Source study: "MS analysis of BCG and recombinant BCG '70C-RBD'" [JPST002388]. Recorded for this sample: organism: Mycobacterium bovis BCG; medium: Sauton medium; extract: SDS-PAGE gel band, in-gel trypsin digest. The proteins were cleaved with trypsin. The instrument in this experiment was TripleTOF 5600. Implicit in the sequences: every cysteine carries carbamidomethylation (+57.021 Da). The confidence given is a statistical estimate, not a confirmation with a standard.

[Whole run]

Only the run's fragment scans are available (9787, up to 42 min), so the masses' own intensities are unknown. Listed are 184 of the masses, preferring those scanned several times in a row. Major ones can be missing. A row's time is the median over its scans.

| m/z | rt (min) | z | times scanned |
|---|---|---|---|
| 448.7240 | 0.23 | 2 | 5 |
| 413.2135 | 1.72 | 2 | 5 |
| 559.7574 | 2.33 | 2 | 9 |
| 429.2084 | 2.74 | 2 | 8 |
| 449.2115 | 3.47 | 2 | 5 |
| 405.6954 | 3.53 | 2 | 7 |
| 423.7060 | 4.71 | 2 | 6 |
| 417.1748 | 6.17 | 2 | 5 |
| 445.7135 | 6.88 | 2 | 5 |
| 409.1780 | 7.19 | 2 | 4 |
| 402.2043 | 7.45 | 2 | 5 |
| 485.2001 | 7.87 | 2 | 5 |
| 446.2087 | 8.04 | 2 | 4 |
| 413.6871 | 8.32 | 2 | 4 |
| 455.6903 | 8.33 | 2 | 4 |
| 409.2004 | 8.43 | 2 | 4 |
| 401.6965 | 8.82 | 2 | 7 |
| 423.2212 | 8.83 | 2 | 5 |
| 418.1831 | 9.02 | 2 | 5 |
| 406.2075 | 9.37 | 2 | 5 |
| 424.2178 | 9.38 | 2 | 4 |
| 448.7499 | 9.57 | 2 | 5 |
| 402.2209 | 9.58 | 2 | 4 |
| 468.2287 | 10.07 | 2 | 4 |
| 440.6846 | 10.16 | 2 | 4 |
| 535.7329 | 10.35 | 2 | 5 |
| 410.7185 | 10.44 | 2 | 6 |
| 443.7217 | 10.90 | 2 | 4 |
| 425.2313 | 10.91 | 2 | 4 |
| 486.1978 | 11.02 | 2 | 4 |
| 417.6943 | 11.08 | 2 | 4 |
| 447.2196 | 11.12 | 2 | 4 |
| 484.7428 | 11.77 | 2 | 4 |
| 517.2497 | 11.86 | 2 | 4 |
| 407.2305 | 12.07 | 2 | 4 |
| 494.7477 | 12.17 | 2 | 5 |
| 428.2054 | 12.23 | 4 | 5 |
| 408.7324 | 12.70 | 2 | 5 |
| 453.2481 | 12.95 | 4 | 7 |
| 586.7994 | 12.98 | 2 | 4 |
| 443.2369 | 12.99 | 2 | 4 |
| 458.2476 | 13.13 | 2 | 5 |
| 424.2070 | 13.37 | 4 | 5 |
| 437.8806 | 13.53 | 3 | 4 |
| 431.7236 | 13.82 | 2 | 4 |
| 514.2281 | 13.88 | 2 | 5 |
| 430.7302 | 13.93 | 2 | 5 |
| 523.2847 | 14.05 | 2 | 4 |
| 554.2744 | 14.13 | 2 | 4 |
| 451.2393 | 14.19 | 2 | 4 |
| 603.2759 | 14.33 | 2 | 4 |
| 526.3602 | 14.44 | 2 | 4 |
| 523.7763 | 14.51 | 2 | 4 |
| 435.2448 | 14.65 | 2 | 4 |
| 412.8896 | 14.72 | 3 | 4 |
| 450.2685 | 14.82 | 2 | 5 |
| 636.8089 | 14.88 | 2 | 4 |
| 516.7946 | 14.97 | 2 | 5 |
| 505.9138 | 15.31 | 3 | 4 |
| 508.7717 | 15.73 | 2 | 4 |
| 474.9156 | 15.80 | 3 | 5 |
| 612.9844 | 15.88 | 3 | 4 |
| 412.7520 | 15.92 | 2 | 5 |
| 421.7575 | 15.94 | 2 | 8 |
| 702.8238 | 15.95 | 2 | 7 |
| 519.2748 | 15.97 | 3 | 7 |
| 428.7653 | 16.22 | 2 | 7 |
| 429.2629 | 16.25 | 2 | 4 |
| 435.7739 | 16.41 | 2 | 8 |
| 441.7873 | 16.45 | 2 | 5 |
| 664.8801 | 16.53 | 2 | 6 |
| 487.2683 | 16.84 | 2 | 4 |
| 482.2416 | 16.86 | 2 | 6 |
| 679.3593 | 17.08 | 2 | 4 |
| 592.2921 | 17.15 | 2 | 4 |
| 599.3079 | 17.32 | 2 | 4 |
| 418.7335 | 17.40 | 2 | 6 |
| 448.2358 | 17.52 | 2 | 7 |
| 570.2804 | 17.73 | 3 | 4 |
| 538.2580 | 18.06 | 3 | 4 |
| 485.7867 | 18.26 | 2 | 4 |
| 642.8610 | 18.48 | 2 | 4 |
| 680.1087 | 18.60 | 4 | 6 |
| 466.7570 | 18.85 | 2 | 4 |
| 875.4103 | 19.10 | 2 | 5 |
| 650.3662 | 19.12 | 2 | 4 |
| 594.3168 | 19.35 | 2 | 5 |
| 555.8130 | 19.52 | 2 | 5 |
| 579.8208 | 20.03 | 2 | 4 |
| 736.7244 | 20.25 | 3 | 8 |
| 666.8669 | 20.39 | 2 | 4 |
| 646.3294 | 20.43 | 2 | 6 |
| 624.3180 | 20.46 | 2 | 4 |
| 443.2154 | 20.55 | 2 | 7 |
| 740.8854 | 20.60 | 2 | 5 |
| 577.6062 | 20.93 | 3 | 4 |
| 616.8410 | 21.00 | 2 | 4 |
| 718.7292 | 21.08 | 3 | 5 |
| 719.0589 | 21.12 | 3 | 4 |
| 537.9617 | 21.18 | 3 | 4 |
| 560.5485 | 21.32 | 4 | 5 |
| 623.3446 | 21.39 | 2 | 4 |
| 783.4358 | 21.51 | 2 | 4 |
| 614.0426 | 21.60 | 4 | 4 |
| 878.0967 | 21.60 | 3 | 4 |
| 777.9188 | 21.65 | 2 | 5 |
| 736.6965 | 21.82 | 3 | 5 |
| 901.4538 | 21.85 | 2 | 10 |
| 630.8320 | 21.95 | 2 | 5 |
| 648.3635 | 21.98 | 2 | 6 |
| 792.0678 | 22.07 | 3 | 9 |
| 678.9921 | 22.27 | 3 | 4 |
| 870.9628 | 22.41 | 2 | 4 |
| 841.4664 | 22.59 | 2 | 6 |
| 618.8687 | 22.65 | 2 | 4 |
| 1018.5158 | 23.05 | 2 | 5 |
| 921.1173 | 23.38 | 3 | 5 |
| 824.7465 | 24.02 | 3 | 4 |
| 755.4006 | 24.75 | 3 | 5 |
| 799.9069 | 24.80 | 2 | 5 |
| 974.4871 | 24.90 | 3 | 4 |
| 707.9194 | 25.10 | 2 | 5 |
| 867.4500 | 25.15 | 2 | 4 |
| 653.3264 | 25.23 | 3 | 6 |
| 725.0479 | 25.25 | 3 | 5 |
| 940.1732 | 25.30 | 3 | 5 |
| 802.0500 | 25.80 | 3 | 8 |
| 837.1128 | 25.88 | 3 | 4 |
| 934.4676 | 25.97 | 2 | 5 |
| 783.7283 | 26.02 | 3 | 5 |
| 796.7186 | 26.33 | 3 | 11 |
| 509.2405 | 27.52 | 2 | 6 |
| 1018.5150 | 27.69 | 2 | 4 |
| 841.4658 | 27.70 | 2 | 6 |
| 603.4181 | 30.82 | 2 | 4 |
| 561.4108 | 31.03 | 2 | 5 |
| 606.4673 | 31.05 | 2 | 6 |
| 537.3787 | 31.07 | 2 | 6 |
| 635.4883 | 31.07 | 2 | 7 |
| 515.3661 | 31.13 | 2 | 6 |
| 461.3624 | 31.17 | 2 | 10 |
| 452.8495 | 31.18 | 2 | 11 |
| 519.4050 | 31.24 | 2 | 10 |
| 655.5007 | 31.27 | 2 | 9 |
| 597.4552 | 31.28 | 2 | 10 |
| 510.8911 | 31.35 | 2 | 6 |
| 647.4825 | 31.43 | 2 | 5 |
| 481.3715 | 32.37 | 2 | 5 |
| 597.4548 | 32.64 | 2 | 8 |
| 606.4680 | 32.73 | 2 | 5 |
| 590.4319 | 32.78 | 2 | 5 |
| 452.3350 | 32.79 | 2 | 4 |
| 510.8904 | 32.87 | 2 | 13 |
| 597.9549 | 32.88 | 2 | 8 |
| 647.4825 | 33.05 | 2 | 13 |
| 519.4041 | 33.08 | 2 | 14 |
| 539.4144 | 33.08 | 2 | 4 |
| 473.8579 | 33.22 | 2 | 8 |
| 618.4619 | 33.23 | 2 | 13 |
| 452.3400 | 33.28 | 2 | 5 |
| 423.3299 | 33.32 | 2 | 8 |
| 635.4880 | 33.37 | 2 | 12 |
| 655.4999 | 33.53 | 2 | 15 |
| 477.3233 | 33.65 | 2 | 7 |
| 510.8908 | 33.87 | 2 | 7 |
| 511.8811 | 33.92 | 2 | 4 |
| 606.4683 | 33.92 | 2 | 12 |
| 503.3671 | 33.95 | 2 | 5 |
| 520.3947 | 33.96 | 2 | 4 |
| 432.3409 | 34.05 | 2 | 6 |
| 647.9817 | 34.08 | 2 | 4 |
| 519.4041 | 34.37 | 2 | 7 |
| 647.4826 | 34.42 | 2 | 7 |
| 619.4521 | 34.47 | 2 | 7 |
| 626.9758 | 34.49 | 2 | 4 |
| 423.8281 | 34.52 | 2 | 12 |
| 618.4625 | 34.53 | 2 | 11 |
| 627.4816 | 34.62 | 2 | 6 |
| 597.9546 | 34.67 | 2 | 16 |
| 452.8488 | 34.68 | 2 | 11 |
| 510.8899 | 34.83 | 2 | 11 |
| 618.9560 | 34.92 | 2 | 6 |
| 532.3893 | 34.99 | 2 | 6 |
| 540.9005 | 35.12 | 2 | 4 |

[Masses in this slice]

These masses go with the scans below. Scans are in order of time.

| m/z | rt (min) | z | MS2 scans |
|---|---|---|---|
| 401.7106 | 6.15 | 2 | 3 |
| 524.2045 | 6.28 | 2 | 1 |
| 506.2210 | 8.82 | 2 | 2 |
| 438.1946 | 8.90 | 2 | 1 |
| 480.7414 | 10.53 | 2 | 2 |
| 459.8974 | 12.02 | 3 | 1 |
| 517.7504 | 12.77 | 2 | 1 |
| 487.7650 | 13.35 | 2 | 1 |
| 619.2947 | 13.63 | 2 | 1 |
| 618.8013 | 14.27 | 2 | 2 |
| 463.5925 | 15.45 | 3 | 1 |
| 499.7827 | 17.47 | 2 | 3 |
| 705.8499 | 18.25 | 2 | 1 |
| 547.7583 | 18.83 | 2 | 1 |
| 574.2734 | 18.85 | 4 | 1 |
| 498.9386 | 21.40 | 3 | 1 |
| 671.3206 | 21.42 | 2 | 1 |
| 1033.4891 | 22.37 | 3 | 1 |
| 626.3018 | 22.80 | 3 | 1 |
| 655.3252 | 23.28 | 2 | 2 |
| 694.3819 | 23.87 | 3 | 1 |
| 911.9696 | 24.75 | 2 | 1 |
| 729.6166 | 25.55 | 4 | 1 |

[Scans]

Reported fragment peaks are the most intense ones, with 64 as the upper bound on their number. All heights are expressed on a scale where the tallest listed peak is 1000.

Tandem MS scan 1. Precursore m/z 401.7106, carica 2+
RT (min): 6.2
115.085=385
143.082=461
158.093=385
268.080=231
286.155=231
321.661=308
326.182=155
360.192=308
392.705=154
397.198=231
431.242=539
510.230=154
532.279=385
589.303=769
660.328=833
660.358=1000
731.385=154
First choice: AAAGTAGQR (99%)
Identified fragments: 360.192 is y3 | 431.242 is y4 | 532.279 is y5 | 589.303 is y6 | 660.328 is y7 | 731.385 is y8 | 143.082 is b2 | 158.093 is y1-NH3 | 286.155 is y2-NH3 | 321.661 is y7-H2O 2+ | 115.085 is a2 | 392.705 is precursor-H2O 2+

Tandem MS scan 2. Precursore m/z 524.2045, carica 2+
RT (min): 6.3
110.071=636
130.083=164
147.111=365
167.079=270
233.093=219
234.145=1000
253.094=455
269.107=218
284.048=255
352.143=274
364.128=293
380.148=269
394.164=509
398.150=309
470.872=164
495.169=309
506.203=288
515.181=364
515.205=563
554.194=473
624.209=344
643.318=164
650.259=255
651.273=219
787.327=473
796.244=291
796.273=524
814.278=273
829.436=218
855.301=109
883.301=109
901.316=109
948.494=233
First choice: EMHDEGDSK (98%)
Identified fragments: 147.111 is y1 | 234.145 is y2 | 650.259 is y6 | 787.327 is y7 | 394.164 is y7 2+ | 398.150 is b3 | 814.278 is b7 | 901.316 is b8 | 130.083 is y1-NH3 | 380.148 is b3-H2O | 495.169 is b4-H2O | 624.209 is b5-H2O | 796.244 is b7-H2O | 883.301 is b8-H2O | 233.093 is a2 | 515.205 is precursor-H2O 2+ | 253.094 is int HD | 269.107 is int MH | 110.071 is imm H | 651.273 is y6 isotope

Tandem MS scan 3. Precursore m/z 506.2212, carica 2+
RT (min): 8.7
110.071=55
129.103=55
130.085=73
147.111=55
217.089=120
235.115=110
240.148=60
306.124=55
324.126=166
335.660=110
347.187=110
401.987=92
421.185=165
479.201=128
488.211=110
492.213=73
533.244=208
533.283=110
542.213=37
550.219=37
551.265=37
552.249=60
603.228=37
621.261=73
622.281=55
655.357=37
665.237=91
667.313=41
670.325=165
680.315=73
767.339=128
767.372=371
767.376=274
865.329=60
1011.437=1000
First choice: DEPHADAEK (99%)
Identified fragments: 147.111 is y1 | 347.187 is y3 | 533.244 is y5 | 670.325 is y6 | 335.660 is y6 2+ | 767.372 is y7 | 479.201 is b4 | 550.219 is b5 | 665.237 is b6 | 865.329 is b8 | 129.103 is y1-H2O | 130.085 is y1-NH3 | 324.126 is b3-H2O | 217.089 is a2 | 1011.437 is precursor | 421.185 is int PHAD | 492.213 is int PHADA | 621.261 is int PHADAE | 110.071 is imm H

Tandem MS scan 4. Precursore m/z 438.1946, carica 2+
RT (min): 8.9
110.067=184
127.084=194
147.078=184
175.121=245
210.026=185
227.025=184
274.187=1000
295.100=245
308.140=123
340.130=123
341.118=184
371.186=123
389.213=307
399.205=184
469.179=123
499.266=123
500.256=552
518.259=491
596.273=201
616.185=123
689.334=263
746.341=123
First choice: EGGNEDVR (99%)
Identified fragments: 175.121 is y1 | 274.187 is y2 | 389.213 is y3 | 518.259 is y4 | 689.334 is y6 | 746.341 is y7 | 500.256 is y4-H2O | 308.140 is y5-NH3 2+ | 340.130 is b4-H2O | 341.118 is b4-NH3 | 469.179 is b5-H2O

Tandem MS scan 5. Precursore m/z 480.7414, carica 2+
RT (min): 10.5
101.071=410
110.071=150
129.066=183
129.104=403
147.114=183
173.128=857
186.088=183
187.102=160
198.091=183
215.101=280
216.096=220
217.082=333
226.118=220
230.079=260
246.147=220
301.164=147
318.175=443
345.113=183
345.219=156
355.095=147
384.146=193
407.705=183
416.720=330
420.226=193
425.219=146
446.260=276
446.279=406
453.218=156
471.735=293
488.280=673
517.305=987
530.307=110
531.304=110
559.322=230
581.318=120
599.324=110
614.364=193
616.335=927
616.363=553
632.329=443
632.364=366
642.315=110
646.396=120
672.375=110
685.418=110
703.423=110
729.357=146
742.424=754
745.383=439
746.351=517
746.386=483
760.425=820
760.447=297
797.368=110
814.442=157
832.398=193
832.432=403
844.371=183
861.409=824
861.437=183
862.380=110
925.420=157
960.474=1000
First choice: GASEGAGLGNK (99%)
Identified fragments: 147.114 is y1 | 318.175 is y3 | 488.280 is y5 | 559.322 is y6 | 616.335 is y7 | 745.383 is y8 | 832.432 is y9 | 416.720 is y9 2+ | 129.066 is b2 | 216.096 is b3 | 129.104 is y1-H2O | 599.324 is y7-NH3 | 407.705 is y9-H2O 2+ | 198.091 is b3-H2O | 384.146 is b5-H2O | 797.368 is b10-NH3 | 101.071 is a2 | 471.735 is precursor-H2O 2+ | 960.474 is precursor | 186.088 is int GAG

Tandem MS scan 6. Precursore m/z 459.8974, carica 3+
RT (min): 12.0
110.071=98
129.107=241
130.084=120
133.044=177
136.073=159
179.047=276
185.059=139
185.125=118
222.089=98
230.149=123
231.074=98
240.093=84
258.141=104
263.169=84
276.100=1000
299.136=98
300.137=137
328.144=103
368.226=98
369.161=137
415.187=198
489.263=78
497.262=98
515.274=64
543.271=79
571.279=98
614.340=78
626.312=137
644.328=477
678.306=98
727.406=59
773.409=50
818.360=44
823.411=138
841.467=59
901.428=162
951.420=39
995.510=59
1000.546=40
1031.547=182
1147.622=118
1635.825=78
First choice: none found

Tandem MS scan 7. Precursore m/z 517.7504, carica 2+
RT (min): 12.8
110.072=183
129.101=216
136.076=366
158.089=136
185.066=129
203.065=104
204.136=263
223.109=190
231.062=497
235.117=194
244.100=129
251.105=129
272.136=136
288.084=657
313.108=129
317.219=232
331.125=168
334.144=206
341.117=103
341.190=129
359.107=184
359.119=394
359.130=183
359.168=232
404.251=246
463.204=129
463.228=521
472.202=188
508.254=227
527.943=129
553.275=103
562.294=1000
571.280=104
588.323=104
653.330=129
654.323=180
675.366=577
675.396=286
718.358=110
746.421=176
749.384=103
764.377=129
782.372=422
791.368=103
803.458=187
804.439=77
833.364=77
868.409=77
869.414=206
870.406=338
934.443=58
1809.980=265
First choice: DDGAIVSSGGR isolated at M+1 (99%)
Identified fragments: 463.228 is y5 | 562.294 is y6 | 675.366 is y7 | 746.421 is y8 | 803.458 is y9 | 231.062 is b2 | 288.084 is b3 | 359.119 is b4 | 472.202 is b5 | 571.280 is b6 | 158.089 is y1-NH3 | 272.136 is y3-NH3 | 359.168 is y4-NH3 | 223.109 is y5-H2O 2+ | 341.117 is b4-H2O | 553.275 is b6-H2O | 203.065 is a2 | 331.125 is a4 | 508.254 is precursor-H2O 2+

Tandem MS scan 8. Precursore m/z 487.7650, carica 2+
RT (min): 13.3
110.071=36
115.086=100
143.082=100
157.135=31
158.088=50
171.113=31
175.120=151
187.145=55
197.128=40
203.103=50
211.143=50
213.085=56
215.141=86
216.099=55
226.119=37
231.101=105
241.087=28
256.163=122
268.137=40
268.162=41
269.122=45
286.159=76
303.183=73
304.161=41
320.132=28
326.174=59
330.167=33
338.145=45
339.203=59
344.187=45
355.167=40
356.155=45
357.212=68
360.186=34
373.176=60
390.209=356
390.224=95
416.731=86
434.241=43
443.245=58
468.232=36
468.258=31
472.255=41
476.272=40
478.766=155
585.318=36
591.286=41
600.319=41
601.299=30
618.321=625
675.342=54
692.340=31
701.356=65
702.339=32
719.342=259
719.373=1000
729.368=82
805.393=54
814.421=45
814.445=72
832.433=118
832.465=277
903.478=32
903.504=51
First choice: AALTEVSQR (99%)
Identified fragments: 175.120 is y1 | 303.183 is y2 | 390.209 is y3 | 618.321 is y5 | 719.373 is y6 | 360.186 is y6 2+ | 832.465 is y7 | 416.731 is y7 2+ | 903.478 is y8 | 143.082 is b2 | 256.163 is b3 | 357.212 is b4 | 585.318 is b6 | 158.088 is y1-NH3 | 286.159 is y2-NH3 | 373.176 is y3-NH3 | 472.255 is y4-NH3 | 600.319 is y5-H2O | 601.299 is y5-NH3 | 701.356 is y6-H2O | 702.339 is y6-NH3 | 814.445 is y7-H2O | 443.245 is y8-H2O 2+ | 339.203 is b4-H2O | 468.258 is b5-H2O | 115.086 is a2 | 478.766 is precursor-H2O 2+ | 187.145 is int LT-CO | 197.128 is int LT-H2O | 203.103 is int TE-CO | 213.085 is int TE-H2O | 215.141 is int LT | 216.099 is int SQ | 231.101 is int TE | 326.174 is int LTE-H2O | 330.167 is int TEV | 344.187 is int LTE

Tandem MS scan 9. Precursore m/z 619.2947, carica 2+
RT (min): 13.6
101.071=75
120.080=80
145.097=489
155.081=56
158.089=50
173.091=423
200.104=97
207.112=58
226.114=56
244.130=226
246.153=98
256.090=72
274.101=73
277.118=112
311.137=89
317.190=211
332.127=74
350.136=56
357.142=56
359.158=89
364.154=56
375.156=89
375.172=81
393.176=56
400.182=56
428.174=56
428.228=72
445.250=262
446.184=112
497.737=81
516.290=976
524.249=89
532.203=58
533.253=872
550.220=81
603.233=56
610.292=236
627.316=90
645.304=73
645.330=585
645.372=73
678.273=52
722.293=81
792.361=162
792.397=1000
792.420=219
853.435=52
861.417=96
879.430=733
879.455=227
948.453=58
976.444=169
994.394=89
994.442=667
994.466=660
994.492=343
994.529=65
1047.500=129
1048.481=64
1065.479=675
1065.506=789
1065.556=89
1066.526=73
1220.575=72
First choice: TAAN(+0.98)SFEAQAAR (99%)
Identified fragments: 246.153 is y2 | 317.190 is y3 | 445.250 is y4 | 516.290 is y5 | 645.330 is y6 | 792.397 is y7 | 879.430 is y8 | 994.466 is y9 | 497.737 is y9 2+ | 1065.506 is y10 | 533.253 is y10 2+ | 173.091 is b2 | 244.130 is b3 | 359.158 is b4 | 446.184 is b5 | 722.293 is b7 | 158.089 is y1-NH3 | 428.228 is y4-NH3 | 627.316 is y6-H2O | 861.417 is y8-H2O | 976.444 is y9-H2O | 1047.500 is y10-H2O | 1048.481 is y10-NH3 | 524.249 is y10-H2O 2+ | 155.081 is b2-H2O | 226.114 is b3-H2O | 428.174 is b5-H2O | 145.097 is a2 | 610.292 is precursor-H2O 2+ | 200.104 is int AQ | 256.090 is int AN(+0.98)S-H2O | 274.101 is int AN(+0.98)S | 277.118 is int FE | 332.127 is int N(+0.98)SF-H2O | 350.136 is int N(+0.98)SF | 364.154 is int SFE | 400.182 is int EAQA | 101.071 is imm Q | 120.080 is imm F | 1066.526 is y10 isotope

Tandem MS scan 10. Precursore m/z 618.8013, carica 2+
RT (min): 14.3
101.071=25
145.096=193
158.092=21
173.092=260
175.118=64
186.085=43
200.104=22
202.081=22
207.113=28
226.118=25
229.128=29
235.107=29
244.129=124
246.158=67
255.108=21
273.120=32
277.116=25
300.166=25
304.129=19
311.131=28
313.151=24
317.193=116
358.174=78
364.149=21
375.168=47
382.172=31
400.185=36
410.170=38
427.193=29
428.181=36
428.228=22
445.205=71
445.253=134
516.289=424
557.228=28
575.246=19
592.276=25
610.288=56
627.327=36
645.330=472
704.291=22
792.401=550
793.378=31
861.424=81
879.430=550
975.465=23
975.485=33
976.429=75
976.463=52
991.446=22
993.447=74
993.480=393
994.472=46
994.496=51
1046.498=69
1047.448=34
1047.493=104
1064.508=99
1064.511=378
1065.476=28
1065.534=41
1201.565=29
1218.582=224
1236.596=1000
Relative to scan 9, the neutral mass is about 0.99 Da lighter. Shared peaks include scan 9's b3, y2, y3, y4, y5, y6, y7 and y8. Moved by the same mass: that scan's b4 to 358.174, b5 to 445.205, y9 to 993.480, y10 to 1064.511.
First choice: TAANSFEAQAAR (99%)
Identified fragments: 175.118 is y1 | 246.158 is y2 | 317.193 is y3 | 445.253 is y4 | 516.289 is y5 | 645.330 is y6 | 792.401 is y7 | 879.430 is y8 | 993.480 is y9 | 1064.511 is y10 | 173.092 is b2 | 244.129 is b3 | 358.174 is b4 | 445.205 is b5 | 592.276 is b6 | 991.446 is b10 | 158.092 is y1-NH3 | 229.128 is y2-NH3 | 300.166 is y3-NH3 | 428.228 is y4-NH3 | 627.327 is y6-H2O | 861.424 is y8-H2O | 975.465 is y9-H2O | 1046.498 is y10-H2O | 1047.493 is y10-NH3 | 226.118 is b3-H2O | 427.193 is b5-H2O | 428.181 is b5-NH3 | 575.246 is b6-NH3 | 704.291 is b7-NH3 | 145.096 is a2 | 610.288 is precursor-NH3 2+ | 1236.596 is precursor | 186.085 is int AN | 200.104 is int AQ | 202.081 is int NS | 207.113 is int SF-CO | 235.107 is int SF | 255.108 is int ANS-H2O | 273.120 is int ANS | 277.116 is int FE | 364.149 is int SFE | 400.185 is int EAQA | 101.071 is imm Q | 994.472 is y9 isotope | 994.496 is y9 isotope

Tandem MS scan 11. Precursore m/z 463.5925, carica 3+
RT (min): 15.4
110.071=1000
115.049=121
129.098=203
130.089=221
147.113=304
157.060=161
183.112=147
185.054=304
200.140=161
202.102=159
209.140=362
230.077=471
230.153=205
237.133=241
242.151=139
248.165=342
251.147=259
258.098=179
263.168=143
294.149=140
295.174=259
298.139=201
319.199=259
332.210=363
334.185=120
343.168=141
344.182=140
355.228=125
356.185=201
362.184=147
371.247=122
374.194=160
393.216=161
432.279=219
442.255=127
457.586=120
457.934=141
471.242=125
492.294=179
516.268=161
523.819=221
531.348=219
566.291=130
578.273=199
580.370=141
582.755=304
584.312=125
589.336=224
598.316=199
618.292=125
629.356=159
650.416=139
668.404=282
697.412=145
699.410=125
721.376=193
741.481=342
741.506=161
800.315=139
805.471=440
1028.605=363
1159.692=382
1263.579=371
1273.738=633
First choice: NN(+0.98)LQLHHVLATK (50%) or N(+0.98)NLQLHHVLATK (50%)
Identified fragments (top candidate): 147.113 is y1 | 248.165 is y2 | 319.199 is y3 | 432.279 is y4 | 531.348 is y5 | 668.404 is y6 | 805.471 is y7 | 523.819 is y9 2+ | 1159.692 is y10 | 580.370 is y10 2+ | 230.077 is b2 | 343.168 is b3 | 584.312 is b5 | 721.376 is b6 | 130.089 is y1-NH3 | 230.153 is y2-H2O | 650.416 is y6-H2O | 1028.605 is y9-H2O | 629.356 is y11-NH3 2+ | 566.291 is b5-H2O | 457.586 is precursor-H2O 3+ | 457.934 is precursor-NH3 3+ | 209.140 is int HV-CO | 237.133 is int HV | 242.151 is int LQ | 251.147 is int LH | 374.194 is int HHV | 492.294 is int LQLH | 516.268 is int QLHH | 110.071 is imm H

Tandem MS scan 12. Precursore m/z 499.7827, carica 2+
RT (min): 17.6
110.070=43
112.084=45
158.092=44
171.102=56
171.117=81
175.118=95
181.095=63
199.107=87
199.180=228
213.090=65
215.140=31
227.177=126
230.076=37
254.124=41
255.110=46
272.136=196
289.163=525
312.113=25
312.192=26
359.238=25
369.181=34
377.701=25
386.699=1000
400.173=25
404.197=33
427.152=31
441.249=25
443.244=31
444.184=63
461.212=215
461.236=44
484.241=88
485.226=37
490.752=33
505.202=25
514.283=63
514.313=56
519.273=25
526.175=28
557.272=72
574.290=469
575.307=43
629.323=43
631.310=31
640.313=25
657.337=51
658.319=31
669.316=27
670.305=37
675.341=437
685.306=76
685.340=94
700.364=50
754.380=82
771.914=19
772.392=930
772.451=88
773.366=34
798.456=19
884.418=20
First choice: LLPTLGDNR (99%)
Identified fragments: 175.118 is y1 | 289.163 is y2 | 404.197 is y3 | 461.212 is y4 | 574.290 is y5 | 675.341 is y6 | 772.392 is y7 | 386.699 is y7 2+ | 443.244 is y8 2+ | 227.177 is b2 | 158.092 is y1-NH3 | 272.136 is y2-NH3 | 444.184 is y4-NH3 | 557.272 is y5-NH3 | 657.337 is y6-H2O | 658.319 is y6-NH3 | 754.380 is y7-H2O | 377.701 is y7-H2O 2+ | 199.180 is a2 | 181.095 is int PT-H2O | 199.107 is int PT | 215.140 is int TL | 230.076 is int DN | 312.192 is int LPT | 484.241 is int PTLGD | 112.084 is imm R-NH3

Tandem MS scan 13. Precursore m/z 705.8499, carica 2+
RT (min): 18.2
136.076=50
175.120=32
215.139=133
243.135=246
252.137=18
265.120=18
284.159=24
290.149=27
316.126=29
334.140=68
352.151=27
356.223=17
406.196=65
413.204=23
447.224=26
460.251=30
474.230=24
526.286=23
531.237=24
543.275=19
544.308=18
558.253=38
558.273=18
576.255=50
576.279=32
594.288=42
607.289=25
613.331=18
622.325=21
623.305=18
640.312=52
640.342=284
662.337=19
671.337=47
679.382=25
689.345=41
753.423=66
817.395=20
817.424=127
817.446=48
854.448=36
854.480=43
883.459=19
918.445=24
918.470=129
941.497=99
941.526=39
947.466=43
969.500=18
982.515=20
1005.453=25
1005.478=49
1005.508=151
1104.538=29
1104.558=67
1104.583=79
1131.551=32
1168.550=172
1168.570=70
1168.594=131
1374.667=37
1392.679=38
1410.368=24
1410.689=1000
First choice: LEYSTLPM(+15.99)AVDR (99%)
Identified fragments: 175.120 is y1 | 290.149 is y2 | 460.251 is y4 | 607.289 is y5 | 817.424 is y7 | 918.470 is y8 | 1005.508 is y9 | 1168.570 is y10 | 243.135 is b2 | 406.196 is b3 | 594.288 is b5 | 640.342 is y6-CH4SO | 753.423 is y7-CH4SO | 854.480 is y8-CH4SO | 941.497 is y9-CH4SO | 1104.583 is y10-CH4SO | 576.279 is y10-NH3 2+ | 640.312 is y11-H2O 2+ | 689.345 is b6-H2O | 215.139 is a2 | 1410.689 is precursor | 334.140 is int YST-H2O | 352.151 is int YST | 136.076 is imm Y

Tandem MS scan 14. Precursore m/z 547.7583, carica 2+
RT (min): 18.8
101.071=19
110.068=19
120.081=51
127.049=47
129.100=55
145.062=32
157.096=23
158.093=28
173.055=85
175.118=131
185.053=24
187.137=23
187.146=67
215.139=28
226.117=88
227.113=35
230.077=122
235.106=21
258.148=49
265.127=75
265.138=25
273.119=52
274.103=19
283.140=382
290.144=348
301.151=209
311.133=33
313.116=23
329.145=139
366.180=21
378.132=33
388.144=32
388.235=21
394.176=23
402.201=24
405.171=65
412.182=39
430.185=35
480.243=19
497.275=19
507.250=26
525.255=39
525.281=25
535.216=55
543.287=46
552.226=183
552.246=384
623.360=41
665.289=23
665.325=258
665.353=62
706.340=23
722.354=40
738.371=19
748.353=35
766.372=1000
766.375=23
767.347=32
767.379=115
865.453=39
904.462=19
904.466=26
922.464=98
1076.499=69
First choice: GDGVTIFDDR (99%)
Identified fragments: 175.118 is y1 | 290.144 is y2 | 405.171 is y3 | 552.246 is y4 | 665.325 is y5 | 766.372 is y6 | 865.453 is y7 | 922.464 is y8 | 173.055 is b2 | 230.077 is b3 | 329.145 is b4 | 430.185 is b5 | 543.287 is b6 | 158.093 is y1-NH3 | 273.119 is y2-NH3 | 388.144 is y3-NH3 | 535.216 is y4-NH3 | 748.353 is y6-H2O | 904.462 is y8-H2O | 311.133 is b4-H2O | 412.182 is b5-H2O | 525.255 is b6-H2O | 145.062 is a2 | 301.151 is a4 | 402.201 is a5 | 129.100 is int GV-CO | 157.096 is int GV | 187.146 is int TI-CO | 215.139 is int TI | 258.148 is int GVT | 378.132 is int FDD | 120.081 is imm F | 767.379 is y6 isotope

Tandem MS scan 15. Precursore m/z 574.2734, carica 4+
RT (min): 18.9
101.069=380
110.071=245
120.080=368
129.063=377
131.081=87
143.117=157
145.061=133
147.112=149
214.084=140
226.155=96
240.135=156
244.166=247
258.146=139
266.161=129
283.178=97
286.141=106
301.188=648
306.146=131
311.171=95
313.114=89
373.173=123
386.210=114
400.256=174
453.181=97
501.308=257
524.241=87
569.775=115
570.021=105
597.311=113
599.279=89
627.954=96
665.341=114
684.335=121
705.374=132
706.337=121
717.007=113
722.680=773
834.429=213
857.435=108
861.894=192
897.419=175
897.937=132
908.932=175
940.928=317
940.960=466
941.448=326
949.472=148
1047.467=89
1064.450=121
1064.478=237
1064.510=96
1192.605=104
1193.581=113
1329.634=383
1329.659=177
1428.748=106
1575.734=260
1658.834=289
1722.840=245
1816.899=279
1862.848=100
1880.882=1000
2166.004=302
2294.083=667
First choice: GAN(+0.98)GISAFM(+15.99)VHKDDEGFTVGPK (95%)
Identified fragments: 147.112 is y1 | 244.166 is y2 | 301.188 is y3 | 400.256 is y4 | 501.308 is y5 | 705.374 is y7 | 834.429 is y8 | 949.472 is y9 | 1064.478 is y10 | 1192.605 is y11 | 1329.634 is y12 | 665.341 is y12 2+ | 1428.748 is y13 | 1575.734 is y14 | 1722.840 is y15 | 861.894 is y15 2+ | 1880.882 is y17 | 940.960 is y17 2+ | 2166.004 is y20 | 722.680 is y20 3+ | 129.063 is b2 | 897.419 is b17 2+ | 684.335 is b20 3+ | 226.155 is y2-H2O | 283.178 is y3-H2O | 1047.467 is y10-NH3 | 524.241 is y10-NH3 2+ | 706.337 is y13-NH3 2+ | 1658.834 is y15-CH4SO | 1816.899 is y17-CH4SO | 1862.848 is y17-H2O | 101.069 is a2 | 569.775 is precursor-H2O 4+ | 570.021 is precursor-NH3 4+ | 2294.083 is precursor | 240.135 is int GIS-H2O | 258.146 is int GIS | 266.161 is int HK | 286.141 is int N(+0.98)GI | 306.146 is int SAF | 373.173 is int N(+0.98)GIS | 453.181 is int SAFM(+15.99) | 110.071 is imm H | 120.080 is imm F | 941.448 is y17 2+ isotope

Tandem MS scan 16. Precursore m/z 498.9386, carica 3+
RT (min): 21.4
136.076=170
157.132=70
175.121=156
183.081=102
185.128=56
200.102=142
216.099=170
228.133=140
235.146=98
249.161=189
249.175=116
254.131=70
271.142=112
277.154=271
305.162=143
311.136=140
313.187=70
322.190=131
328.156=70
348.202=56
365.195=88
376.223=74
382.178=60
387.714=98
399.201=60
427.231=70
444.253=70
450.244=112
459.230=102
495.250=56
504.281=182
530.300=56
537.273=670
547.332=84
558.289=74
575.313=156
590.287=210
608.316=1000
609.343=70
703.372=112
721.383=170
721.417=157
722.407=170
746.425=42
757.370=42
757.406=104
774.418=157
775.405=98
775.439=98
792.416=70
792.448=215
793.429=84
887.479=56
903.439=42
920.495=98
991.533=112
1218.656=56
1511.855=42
First choice: LYVQAQALASQFR (99%)
Identified fragments: 175.121 is y1 | 322.190 is y2 | 450.244 is y3 | 537.273 is y4 | 608.316 is y5 | 721.383 is y6 | 792.448 is y7 | 920.495 is y8 | 991.533 is y9 | 1218.656 is y11 | 277.154 is b2 | 376.223 is b3 | 504.281 is b4 | 575.313 is b5 | 703.372 is b6 | 774.418 is b7 | 887.479 is b8 | 305.162 is y2-NH3 | 590.287 is y5-H2O | 775.405 is y7-NH3 | 387.714 is y7-H2O 2+ | 558.289 is b5-NH3 | 757.370 is b7-NH3 | 249.161 is a2 | 547.332 is a5 | 746.425 is a7 | 157.132 is int AL-CO | 185.128 is int AL | 200.102 is int QA | 216.099 is int SQ | 228.133 is int VQ | 271.142 is int AQA | 313.187 is int QAL | 328.156 is int QAQ | 399.201 is int QAQA | 427.231 is int VQAQ | 136.076 is imm Y

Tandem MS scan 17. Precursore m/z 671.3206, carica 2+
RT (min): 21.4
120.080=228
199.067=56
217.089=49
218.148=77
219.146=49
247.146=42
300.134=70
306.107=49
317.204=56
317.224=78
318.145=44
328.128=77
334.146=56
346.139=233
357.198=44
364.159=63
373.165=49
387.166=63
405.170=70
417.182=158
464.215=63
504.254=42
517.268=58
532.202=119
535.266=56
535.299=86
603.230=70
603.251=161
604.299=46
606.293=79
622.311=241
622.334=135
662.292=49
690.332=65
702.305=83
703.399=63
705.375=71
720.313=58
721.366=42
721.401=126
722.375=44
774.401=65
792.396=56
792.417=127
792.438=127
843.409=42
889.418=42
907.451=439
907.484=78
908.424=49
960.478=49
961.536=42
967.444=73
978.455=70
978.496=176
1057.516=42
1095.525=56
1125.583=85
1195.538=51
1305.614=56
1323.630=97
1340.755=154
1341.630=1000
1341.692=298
First choice: ESFADAVSW(+31.99)VAK (90%)
Identified fragments: 218.148 is y2 | 317.224 is y3 | 535.299 is y4 | 622.311 is y5 | 721.401 is y6 | 792.417 is y7 | 907.451 is y8 | 978.496 is y9 | 1125.583 is y10 | 217.089 is b2 | 364.159 is b3 | 720.313 is b7 | 1195.538 is b11 | 604.299 is y5-H2O | 703.399 is y6-H2O | 774.401 is y7-H2O | 889.418 is y8-H2O | 960.478 is y9-H2O | 199.067 is b2-H2O | 346.139 is b3-H2O | 417.182 is b4-H2O | 532.202 is b5-H2O | 603.251 is b6-H2O | 702.305 is b7-H2O | 662.292 is precursor-H2O 2+ | 1341.630 is precursor | 306.107 is int SW(+31.99) | 318.145 is int W(+31.99)V | 334.146 is int FAD | 504.254 is int VSW(+31.99)V | 120.080 is imm F

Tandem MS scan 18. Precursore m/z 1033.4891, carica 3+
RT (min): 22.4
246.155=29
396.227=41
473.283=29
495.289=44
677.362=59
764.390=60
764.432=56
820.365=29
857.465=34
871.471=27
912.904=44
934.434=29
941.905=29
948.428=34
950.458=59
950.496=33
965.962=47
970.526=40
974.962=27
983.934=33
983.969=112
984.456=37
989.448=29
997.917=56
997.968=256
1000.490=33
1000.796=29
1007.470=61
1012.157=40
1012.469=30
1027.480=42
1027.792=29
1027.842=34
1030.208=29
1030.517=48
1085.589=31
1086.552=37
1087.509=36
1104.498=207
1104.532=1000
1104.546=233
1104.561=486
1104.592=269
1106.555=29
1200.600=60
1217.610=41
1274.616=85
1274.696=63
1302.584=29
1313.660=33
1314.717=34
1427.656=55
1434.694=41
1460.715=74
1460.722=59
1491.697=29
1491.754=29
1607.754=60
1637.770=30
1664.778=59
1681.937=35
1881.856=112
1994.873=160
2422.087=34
First choice: VPALNPHQIDDLM(+15.99)M(+15.99)GCGLPGGESGFNIAR (99%)
Identified fragments: 246.155 is y2 | 473.283 is y4 | 677.362 is y6 | 764.390 is y7 | 950.458 is y9 | 1007.470 is y10 | 1104.546 is y11 | 1217.610 is y12 | 1274.616 is y13 | 1434.694 is y14 | 1491.697 is y15 | 1302.584 is y24 2+ | 495.289 is b5 | 857.465 is b8 | 970.526 is b9 | 1085.589 is b10 | 1200.600 is b11 | 1313.660 is b12 | 1460.722 is b13 | 1607.754 is b14 | 1664.778 is b15 | 912.904 is b16 2+ | 1881.856 is b17 | 1994.873 is b18 | 997.968 is b18 2+ | 2422.087 is b23 | 989.448 is y10-H2O | 1086.552 is y11-H2O | 1087.509 is y11-NH3 | 1012.157 is precursor-CH4SO 3+ | 1027.480 is precursor-H2O 3+ | 1027.792 is precursor-NH3 3+ | 396.227 is int PALN

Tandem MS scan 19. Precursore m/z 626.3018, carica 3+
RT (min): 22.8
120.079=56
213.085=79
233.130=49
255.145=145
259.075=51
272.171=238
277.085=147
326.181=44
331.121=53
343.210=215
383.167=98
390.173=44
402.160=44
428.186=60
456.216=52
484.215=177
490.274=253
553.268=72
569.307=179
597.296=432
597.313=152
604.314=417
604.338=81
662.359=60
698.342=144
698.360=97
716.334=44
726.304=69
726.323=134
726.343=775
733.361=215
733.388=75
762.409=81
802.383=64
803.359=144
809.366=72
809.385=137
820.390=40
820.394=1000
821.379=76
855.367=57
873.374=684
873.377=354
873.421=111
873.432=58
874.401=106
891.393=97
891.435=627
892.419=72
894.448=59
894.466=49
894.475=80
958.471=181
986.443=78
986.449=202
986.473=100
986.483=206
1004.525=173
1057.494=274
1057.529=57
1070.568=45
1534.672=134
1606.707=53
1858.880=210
First choice: (-17.03)-QRDTLEM(+15.99)IASENFAPR (99%)
Identified fragments: 272.171 is y2 | 343.210 is y3 | 490.274 is y4 | 604.314 is y5 | 733.361 is y6 | 820.394 is y7 | 891.435 is y8 | 1004.525 is y9 | 383.167 is b3 | 484.215 is b4 | 597.296 is b5 | 726.343 is b6 | 873.377 is b7 | 986.449 is b8 | 1057.494 is b9 | 1534.672 is b13 | 803.359 is b14 2+ | 255.145 is y2-NH3 | 326.181 is y3-NH3 | 716.334 is y6-NH3 | 802.383 is y7-H2O | 873.421 is y8-H2O | 874.401 is y8-NH3 | 986.483 is y9-H2O | 809.385 is b7-CH4SO | 855.367 is b7-H2O | 428.186 is b7-H2O 2+ | 456.216 is a4 | 569.307 is a5 | 698.342 is a6 | 958.471 is a8 | 259.075 is int EM(+15.99)-H2O | 277.085 is int EM(+15.99) | 331.121 is int SEN | 390.173 is int LEM(+15.99) | 402.160 is int ASEN | 120.079 is imm F

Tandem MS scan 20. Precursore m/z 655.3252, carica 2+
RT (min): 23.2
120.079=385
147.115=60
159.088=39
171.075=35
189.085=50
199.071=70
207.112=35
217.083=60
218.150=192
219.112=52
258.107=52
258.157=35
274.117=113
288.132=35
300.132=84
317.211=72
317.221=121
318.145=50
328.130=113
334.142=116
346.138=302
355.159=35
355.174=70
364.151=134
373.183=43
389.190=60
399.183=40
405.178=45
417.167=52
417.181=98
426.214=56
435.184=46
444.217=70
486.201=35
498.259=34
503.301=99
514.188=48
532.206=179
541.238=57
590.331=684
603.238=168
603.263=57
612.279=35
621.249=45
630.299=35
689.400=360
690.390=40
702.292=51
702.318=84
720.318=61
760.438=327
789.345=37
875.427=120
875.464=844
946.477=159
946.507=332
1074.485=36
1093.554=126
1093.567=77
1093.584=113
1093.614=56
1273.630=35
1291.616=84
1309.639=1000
Against scan 17, the neutral mass is about 31.99 Da lighter. Shared peaks include that scan's b2, b3, b7, y2 and y3. Moved by the same mass: scan 17's y4 to 503.301, y5 to 590.331, y6 to 689.400, y7 to 760.438, y8 to 875.464.
First choice: ESFADAVSWVAK (99%)
Identified fragments: 147.115 is y1 | 218.150 is y2 | 317.221 is y3 | 503.301 is y4 | 590.331 is y5 | 689.400 is y6 | 760.438 is y7 | 875.464 is y8 | 946.507 is y9 | 1093.567 is y10 | 217.083 is b2 | 364.151 is b3 | 435.184 is b4 | 621.249 is b6 | 720.318 is b7 | 199.071 is b2-H2O | 346.138 is b3-H2O | 417.181 is b4-H2O | 532.206 is b5-H2O | 603.238 is b6-H2O | 702.318 is b7-H2O | 789.345 is b8-H2O | 1074.485 is b10-H2O | 189.085 is a2 | 1309.639 is precursor | 219.112 is int FA | 258.107 is int ADA | 274.117 is int SW | 334.142 is int FAD | 355.174 is int VSW-H2O | 373.183 is int VSW | 405.178 is int FADA | 120.079 is imm F

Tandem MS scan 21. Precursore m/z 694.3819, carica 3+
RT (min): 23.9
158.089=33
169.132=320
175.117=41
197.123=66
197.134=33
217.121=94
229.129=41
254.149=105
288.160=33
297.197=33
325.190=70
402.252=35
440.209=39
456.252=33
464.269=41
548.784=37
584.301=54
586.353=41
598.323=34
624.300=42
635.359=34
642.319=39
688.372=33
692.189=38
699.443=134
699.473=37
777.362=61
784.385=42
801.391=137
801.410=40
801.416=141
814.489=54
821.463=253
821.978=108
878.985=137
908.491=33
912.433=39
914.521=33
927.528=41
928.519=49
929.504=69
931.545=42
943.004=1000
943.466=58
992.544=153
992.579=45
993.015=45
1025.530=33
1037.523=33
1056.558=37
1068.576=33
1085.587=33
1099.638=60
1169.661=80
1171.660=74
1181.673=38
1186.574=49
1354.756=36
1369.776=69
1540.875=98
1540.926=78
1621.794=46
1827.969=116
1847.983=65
First choice: PVGADTGLTAIRDDLIAGVAR (99%)
Identified fragments: 175.117 is y1 | 402.252 is y4 | 586.353 is y6 | 699.443 is y7 | 814.489 is y8 | 929.504 is y9 | 1085.587 is y10 | 635.359 is y12 2+ | 1540.875 is y15 | 821.463 is y16 2+ | 878.985 is y17 2+ | 1827.969 is y18 | 914.521 is y18 2+ | 943.004 is y19 2+ | 992.544 is y20 2+ | 197.123 is b2 | 254.149 is b3 | 325.190 is b4 | 440.209 is b5 | 158.089 is y1-NH3 | 229.129 is y2-NH3 | 456.252 is y5-NH3 | 1068.576 is y10-NH3 | 1181.673 is y11-NH3 | 169.132 is a2 | 688.372 is precursor-H2O 3+ | 821.978 is y16 2+ isotope

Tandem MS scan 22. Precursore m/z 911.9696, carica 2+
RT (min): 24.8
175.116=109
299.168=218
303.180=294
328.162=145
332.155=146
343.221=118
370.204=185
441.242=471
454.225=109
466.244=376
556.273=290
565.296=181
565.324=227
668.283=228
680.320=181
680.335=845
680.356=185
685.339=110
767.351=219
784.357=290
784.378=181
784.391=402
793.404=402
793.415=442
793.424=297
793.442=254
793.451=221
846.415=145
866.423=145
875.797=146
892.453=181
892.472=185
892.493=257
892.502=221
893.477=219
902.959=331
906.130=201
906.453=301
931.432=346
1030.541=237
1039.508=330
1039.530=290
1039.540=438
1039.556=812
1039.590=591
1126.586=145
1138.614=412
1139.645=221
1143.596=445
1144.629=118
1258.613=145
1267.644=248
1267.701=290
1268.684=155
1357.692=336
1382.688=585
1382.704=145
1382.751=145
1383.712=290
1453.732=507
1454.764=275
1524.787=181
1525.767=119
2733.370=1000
First choice: ALNAADEVFVLDVYGAR (99%)
Identified fragments: 175.116 is y1 | 303.180 is y3 | 466.244 is y4 | 565.296 is y5 | 680.335 is y6 | 793.424 is y7 | 892.493 is y8 | 1039.556 is y9 | 1138.614 is y10 | 1267.644 is y11 | 1382.688 is y12 | 1453.732 is y13 | 1524.787 is y14 | 299.168 is b3 | 370.204 is b4 | 441.242 is b5 | 556.273 is b6 | 685.339 is b7 | 784.378 is b8 | 931.432 is b9 | 1030.541 is b10 | 1143.596 is b11 | 1258.613 is b12 | 1357.692 is b13 | 668.283 is b7-NH3 | 767.351 is b8-NH3 | 1126.586 is b11-NH3 | 902.959 is precursor-H2O 2+ | 1383.712 is y12 isotope | 1525.767 is y14 isotope

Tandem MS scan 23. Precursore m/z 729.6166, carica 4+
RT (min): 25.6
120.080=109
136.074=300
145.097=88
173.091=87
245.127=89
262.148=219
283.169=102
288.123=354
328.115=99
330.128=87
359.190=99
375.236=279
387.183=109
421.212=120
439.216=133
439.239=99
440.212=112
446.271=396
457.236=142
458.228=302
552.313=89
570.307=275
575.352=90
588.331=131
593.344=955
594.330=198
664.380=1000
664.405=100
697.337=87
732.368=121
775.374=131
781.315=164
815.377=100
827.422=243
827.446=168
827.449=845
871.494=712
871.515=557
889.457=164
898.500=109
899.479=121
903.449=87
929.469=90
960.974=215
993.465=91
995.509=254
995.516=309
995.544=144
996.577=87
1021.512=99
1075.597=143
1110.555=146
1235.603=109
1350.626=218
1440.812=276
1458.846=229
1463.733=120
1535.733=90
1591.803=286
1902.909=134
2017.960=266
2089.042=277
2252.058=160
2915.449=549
First choice: TADVAIDEIIVHDAQVDDPAYAFALSR (99%)
Identified fragments: 262.148 is y2 | 375.236 is y3 | 446.271 is y4 | 593.344 is y5 | 664.380 is y6 | 827.446 is y7 | 898.500 is y8 | 995.544 is y9 | 1110.555 is y10 | 173.091 is b2 | 288.123 is b3 | 387.183 is b4 | 458.228 is b5 | 815.377 is b8 | 1463.733 is b14 | 732.368 is b14 2+ | 1591.803 is b15 | 903.449 is b17 2+ | 960.974 is b18 2+ | 2017.960 is b19 | 2089.042 is b20 | 2252.058 is b21 | 1235.603 is b23 2+ | 245.127 is y2-NH3 | 575.352 is y5-H2O | 929.469 is y17-NH3 2+ | 440.212 is b5-H2O | 1902.909 is b18-H2O | 145.097 is a2 | 359.190 is a4 | 2915.449 is precursor | 328.115 is int DDP | 330.128 is int VDD | 120.080 is imm F | 136.074 is imm Y

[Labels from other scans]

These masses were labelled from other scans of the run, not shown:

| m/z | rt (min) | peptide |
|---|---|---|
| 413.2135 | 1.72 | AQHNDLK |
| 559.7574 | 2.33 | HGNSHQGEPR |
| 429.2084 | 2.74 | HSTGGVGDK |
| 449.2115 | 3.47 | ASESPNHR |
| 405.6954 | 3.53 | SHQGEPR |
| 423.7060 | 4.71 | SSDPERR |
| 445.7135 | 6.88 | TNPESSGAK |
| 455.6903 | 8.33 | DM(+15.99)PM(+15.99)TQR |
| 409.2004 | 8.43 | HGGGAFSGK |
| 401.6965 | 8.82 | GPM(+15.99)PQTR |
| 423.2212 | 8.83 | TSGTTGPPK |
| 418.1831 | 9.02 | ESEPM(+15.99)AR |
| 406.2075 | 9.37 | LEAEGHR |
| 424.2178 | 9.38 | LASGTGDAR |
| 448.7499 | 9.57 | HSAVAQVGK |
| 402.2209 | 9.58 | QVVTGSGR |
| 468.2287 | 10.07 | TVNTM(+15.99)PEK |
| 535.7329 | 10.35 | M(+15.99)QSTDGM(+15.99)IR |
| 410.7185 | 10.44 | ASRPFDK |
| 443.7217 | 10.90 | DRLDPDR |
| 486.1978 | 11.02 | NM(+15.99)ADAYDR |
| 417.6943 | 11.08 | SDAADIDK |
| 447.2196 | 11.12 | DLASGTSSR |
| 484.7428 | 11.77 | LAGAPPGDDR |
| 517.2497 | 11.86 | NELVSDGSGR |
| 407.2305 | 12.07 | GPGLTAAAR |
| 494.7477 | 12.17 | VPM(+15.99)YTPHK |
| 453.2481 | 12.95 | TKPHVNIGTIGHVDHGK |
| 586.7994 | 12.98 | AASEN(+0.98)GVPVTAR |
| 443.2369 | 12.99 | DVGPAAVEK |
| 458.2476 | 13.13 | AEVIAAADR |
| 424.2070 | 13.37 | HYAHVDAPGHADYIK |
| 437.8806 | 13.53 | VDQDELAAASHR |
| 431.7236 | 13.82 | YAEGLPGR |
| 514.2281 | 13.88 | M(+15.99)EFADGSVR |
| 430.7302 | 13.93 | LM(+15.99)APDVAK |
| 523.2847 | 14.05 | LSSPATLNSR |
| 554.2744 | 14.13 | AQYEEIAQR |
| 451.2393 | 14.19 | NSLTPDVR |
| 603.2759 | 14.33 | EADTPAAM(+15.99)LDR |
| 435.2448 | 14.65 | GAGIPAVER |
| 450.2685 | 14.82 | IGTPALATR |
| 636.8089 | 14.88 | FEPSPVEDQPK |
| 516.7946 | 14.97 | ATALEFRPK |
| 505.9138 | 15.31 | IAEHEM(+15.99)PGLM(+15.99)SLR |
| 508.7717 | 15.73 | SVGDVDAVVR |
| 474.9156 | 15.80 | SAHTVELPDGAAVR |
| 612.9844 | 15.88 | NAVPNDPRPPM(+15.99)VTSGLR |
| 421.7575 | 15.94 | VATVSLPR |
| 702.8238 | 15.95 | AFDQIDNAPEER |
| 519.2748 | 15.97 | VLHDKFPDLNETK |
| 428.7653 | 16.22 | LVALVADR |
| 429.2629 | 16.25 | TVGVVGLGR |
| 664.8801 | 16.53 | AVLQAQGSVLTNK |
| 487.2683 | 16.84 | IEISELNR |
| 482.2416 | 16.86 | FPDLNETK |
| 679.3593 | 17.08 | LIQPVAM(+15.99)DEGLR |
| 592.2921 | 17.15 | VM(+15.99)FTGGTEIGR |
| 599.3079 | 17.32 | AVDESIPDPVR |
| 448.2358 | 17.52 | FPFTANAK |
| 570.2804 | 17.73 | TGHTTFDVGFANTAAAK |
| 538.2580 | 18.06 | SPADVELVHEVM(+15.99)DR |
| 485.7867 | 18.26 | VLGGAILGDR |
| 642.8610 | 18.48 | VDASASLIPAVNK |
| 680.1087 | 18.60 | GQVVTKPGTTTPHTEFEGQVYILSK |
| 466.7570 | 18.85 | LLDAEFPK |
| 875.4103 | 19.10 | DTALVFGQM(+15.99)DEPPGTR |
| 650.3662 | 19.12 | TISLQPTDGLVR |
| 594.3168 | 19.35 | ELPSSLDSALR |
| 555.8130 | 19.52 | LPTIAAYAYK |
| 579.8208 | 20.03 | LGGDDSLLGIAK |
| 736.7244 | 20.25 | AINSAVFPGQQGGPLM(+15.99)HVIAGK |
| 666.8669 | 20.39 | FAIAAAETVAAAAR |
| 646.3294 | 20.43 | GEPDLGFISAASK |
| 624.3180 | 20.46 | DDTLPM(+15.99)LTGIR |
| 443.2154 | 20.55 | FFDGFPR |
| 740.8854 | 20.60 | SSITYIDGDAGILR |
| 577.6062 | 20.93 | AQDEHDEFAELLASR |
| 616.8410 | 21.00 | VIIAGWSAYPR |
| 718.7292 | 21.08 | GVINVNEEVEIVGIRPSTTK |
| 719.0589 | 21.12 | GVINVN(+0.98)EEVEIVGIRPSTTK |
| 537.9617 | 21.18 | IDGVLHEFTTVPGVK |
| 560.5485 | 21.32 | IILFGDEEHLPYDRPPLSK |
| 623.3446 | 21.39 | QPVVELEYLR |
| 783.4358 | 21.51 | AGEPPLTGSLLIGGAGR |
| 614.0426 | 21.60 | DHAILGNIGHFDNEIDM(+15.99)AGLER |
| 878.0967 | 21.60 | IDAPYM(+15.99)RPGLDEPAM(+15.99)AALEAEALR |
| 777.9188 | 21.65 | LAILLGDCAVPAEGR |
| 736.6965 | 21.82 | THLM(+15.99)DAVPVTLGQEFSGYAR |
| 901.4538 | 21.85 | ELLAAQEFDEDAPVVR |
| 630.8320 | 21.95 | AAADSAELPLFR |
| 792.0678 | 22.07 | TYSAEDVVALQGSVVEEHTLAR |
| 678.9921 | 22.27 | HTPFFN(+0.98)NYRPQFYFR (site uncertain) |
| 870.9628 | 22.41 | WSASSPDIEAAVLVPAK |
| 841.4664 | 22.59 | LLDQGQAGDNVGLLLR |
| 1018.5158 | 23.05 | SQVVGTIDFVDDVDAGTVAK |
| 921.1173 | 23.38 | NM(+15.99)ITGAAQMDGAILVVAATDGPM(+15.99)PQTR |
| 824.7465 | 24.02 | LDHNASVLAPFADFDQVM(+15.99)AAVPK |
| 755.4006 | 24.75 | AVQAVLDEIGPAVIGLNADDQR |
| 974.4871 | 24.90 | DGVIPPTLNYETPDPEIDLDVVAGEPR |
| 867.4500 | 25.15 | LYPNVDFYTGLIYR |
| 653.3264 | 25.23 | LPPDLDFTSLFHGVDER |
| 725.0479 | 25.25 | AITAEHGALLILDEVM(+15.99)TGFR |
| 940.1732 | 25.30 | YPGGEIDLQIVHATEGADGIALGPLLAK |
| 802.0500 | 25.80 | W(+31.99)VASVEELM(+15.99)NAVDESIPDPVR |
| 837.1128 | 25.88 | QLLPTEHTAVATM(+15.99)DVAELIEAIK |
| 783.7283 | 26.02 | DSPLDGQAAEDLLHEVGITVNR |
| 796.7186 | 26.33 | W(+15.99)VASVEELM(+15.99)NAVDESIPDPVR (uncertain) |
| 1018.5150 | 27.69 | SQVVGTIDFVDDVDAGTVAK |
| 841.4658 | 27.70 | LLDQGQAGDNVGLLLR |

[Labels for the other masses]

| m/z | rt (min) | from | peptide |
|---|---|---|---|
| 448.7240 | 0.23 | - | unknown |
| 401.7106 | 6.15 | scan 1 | AAAGTAGQR |
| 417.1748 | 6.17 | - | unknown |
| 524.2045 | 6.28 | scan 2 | EMHDEGDSK |
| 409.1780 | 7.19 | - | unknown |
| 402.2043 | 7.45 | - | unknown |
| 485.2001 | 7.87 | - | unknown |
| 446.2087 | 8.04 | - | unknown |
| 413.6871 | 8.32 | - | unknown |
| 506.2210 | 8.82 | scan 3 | DEPHADAEK |
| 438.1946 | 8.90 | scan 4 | EGGNEDVR |
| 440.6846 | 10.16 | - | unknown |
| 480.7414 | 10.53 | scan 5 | GASEGAGLGNK |
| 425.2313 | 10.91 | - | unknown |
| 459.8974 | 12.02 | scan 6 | unknown |
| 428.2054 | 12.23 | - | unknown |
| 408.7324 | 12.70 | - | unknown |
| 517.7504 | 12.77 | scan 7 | DDGAIVSSGGR isolated at M+1 |
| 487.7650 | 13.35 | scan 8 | AALTEVSQR |
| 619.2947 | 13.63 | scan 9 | TAAN(+0.98)SFEAQAAR |
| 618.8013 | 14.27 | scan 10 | TAANSFEAQAAR |
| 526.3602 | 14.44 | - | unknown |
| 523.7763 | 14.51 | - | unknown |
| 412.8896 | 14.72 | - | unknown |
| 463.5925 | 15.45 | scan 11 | NN(+0.98)LQLHHVLATK (site uncertain) |
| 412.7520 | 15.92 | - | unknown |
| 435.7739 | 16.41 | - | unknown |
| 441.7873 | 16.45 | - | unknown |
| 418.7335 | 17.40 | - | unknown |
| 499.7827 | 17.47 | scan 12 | LLPTLGDNR |
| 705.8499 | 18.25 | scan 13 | LEYSTLPM(+15.99)AVDR |
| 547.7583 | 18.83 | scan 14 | GDGVTIFDDR |
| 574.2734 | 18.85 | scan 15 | GAN(+0.98)GISAFM(+15.99)VHKDDEGFTVGPK |
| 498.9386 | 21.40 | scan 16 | LYVQAQALASQFR |
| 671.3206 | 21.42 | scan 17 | ESFADAVSW(+31.99)VAK |
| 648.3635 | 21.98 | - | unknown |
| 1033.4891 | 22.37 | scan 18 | VPALNPHQIDDLM(+15.99)M(+15.99)GCGLPGGESGFNIAR |
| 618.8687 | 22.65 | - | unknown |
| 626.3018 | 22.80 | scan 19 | (-17.03)-QRDTLEM(+15.99)IASENFAPR |
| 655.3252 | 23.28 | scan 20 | ESFADAVSWVAK |
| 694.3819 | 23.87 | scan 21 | PVGADTGLTAIRDDLIAGVAR |
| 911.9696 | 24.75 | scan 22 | ALNAADEVFVLDVYGAR |
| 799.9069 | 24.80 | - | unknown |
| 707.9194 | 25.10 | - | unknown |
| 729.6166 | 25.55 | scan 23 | TADVAIDEIIVHDAQVDDPAYAFALSR |
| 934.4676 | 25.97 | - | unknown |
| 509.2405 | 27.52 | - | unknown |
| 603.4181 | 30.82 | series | probably a PEG-type polymer or detergent, in a series with steps of C2H4O |
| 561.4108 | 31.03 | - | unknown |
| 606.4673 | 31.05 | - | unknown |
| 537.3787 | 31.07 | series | probably a PEG-type polymer or detergent, in a series with steps of C2H4O |
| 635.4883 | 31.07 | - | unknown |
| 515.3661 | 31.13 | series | probably a PEG-type polymer or detergent, in a series with steps of C2H4O |
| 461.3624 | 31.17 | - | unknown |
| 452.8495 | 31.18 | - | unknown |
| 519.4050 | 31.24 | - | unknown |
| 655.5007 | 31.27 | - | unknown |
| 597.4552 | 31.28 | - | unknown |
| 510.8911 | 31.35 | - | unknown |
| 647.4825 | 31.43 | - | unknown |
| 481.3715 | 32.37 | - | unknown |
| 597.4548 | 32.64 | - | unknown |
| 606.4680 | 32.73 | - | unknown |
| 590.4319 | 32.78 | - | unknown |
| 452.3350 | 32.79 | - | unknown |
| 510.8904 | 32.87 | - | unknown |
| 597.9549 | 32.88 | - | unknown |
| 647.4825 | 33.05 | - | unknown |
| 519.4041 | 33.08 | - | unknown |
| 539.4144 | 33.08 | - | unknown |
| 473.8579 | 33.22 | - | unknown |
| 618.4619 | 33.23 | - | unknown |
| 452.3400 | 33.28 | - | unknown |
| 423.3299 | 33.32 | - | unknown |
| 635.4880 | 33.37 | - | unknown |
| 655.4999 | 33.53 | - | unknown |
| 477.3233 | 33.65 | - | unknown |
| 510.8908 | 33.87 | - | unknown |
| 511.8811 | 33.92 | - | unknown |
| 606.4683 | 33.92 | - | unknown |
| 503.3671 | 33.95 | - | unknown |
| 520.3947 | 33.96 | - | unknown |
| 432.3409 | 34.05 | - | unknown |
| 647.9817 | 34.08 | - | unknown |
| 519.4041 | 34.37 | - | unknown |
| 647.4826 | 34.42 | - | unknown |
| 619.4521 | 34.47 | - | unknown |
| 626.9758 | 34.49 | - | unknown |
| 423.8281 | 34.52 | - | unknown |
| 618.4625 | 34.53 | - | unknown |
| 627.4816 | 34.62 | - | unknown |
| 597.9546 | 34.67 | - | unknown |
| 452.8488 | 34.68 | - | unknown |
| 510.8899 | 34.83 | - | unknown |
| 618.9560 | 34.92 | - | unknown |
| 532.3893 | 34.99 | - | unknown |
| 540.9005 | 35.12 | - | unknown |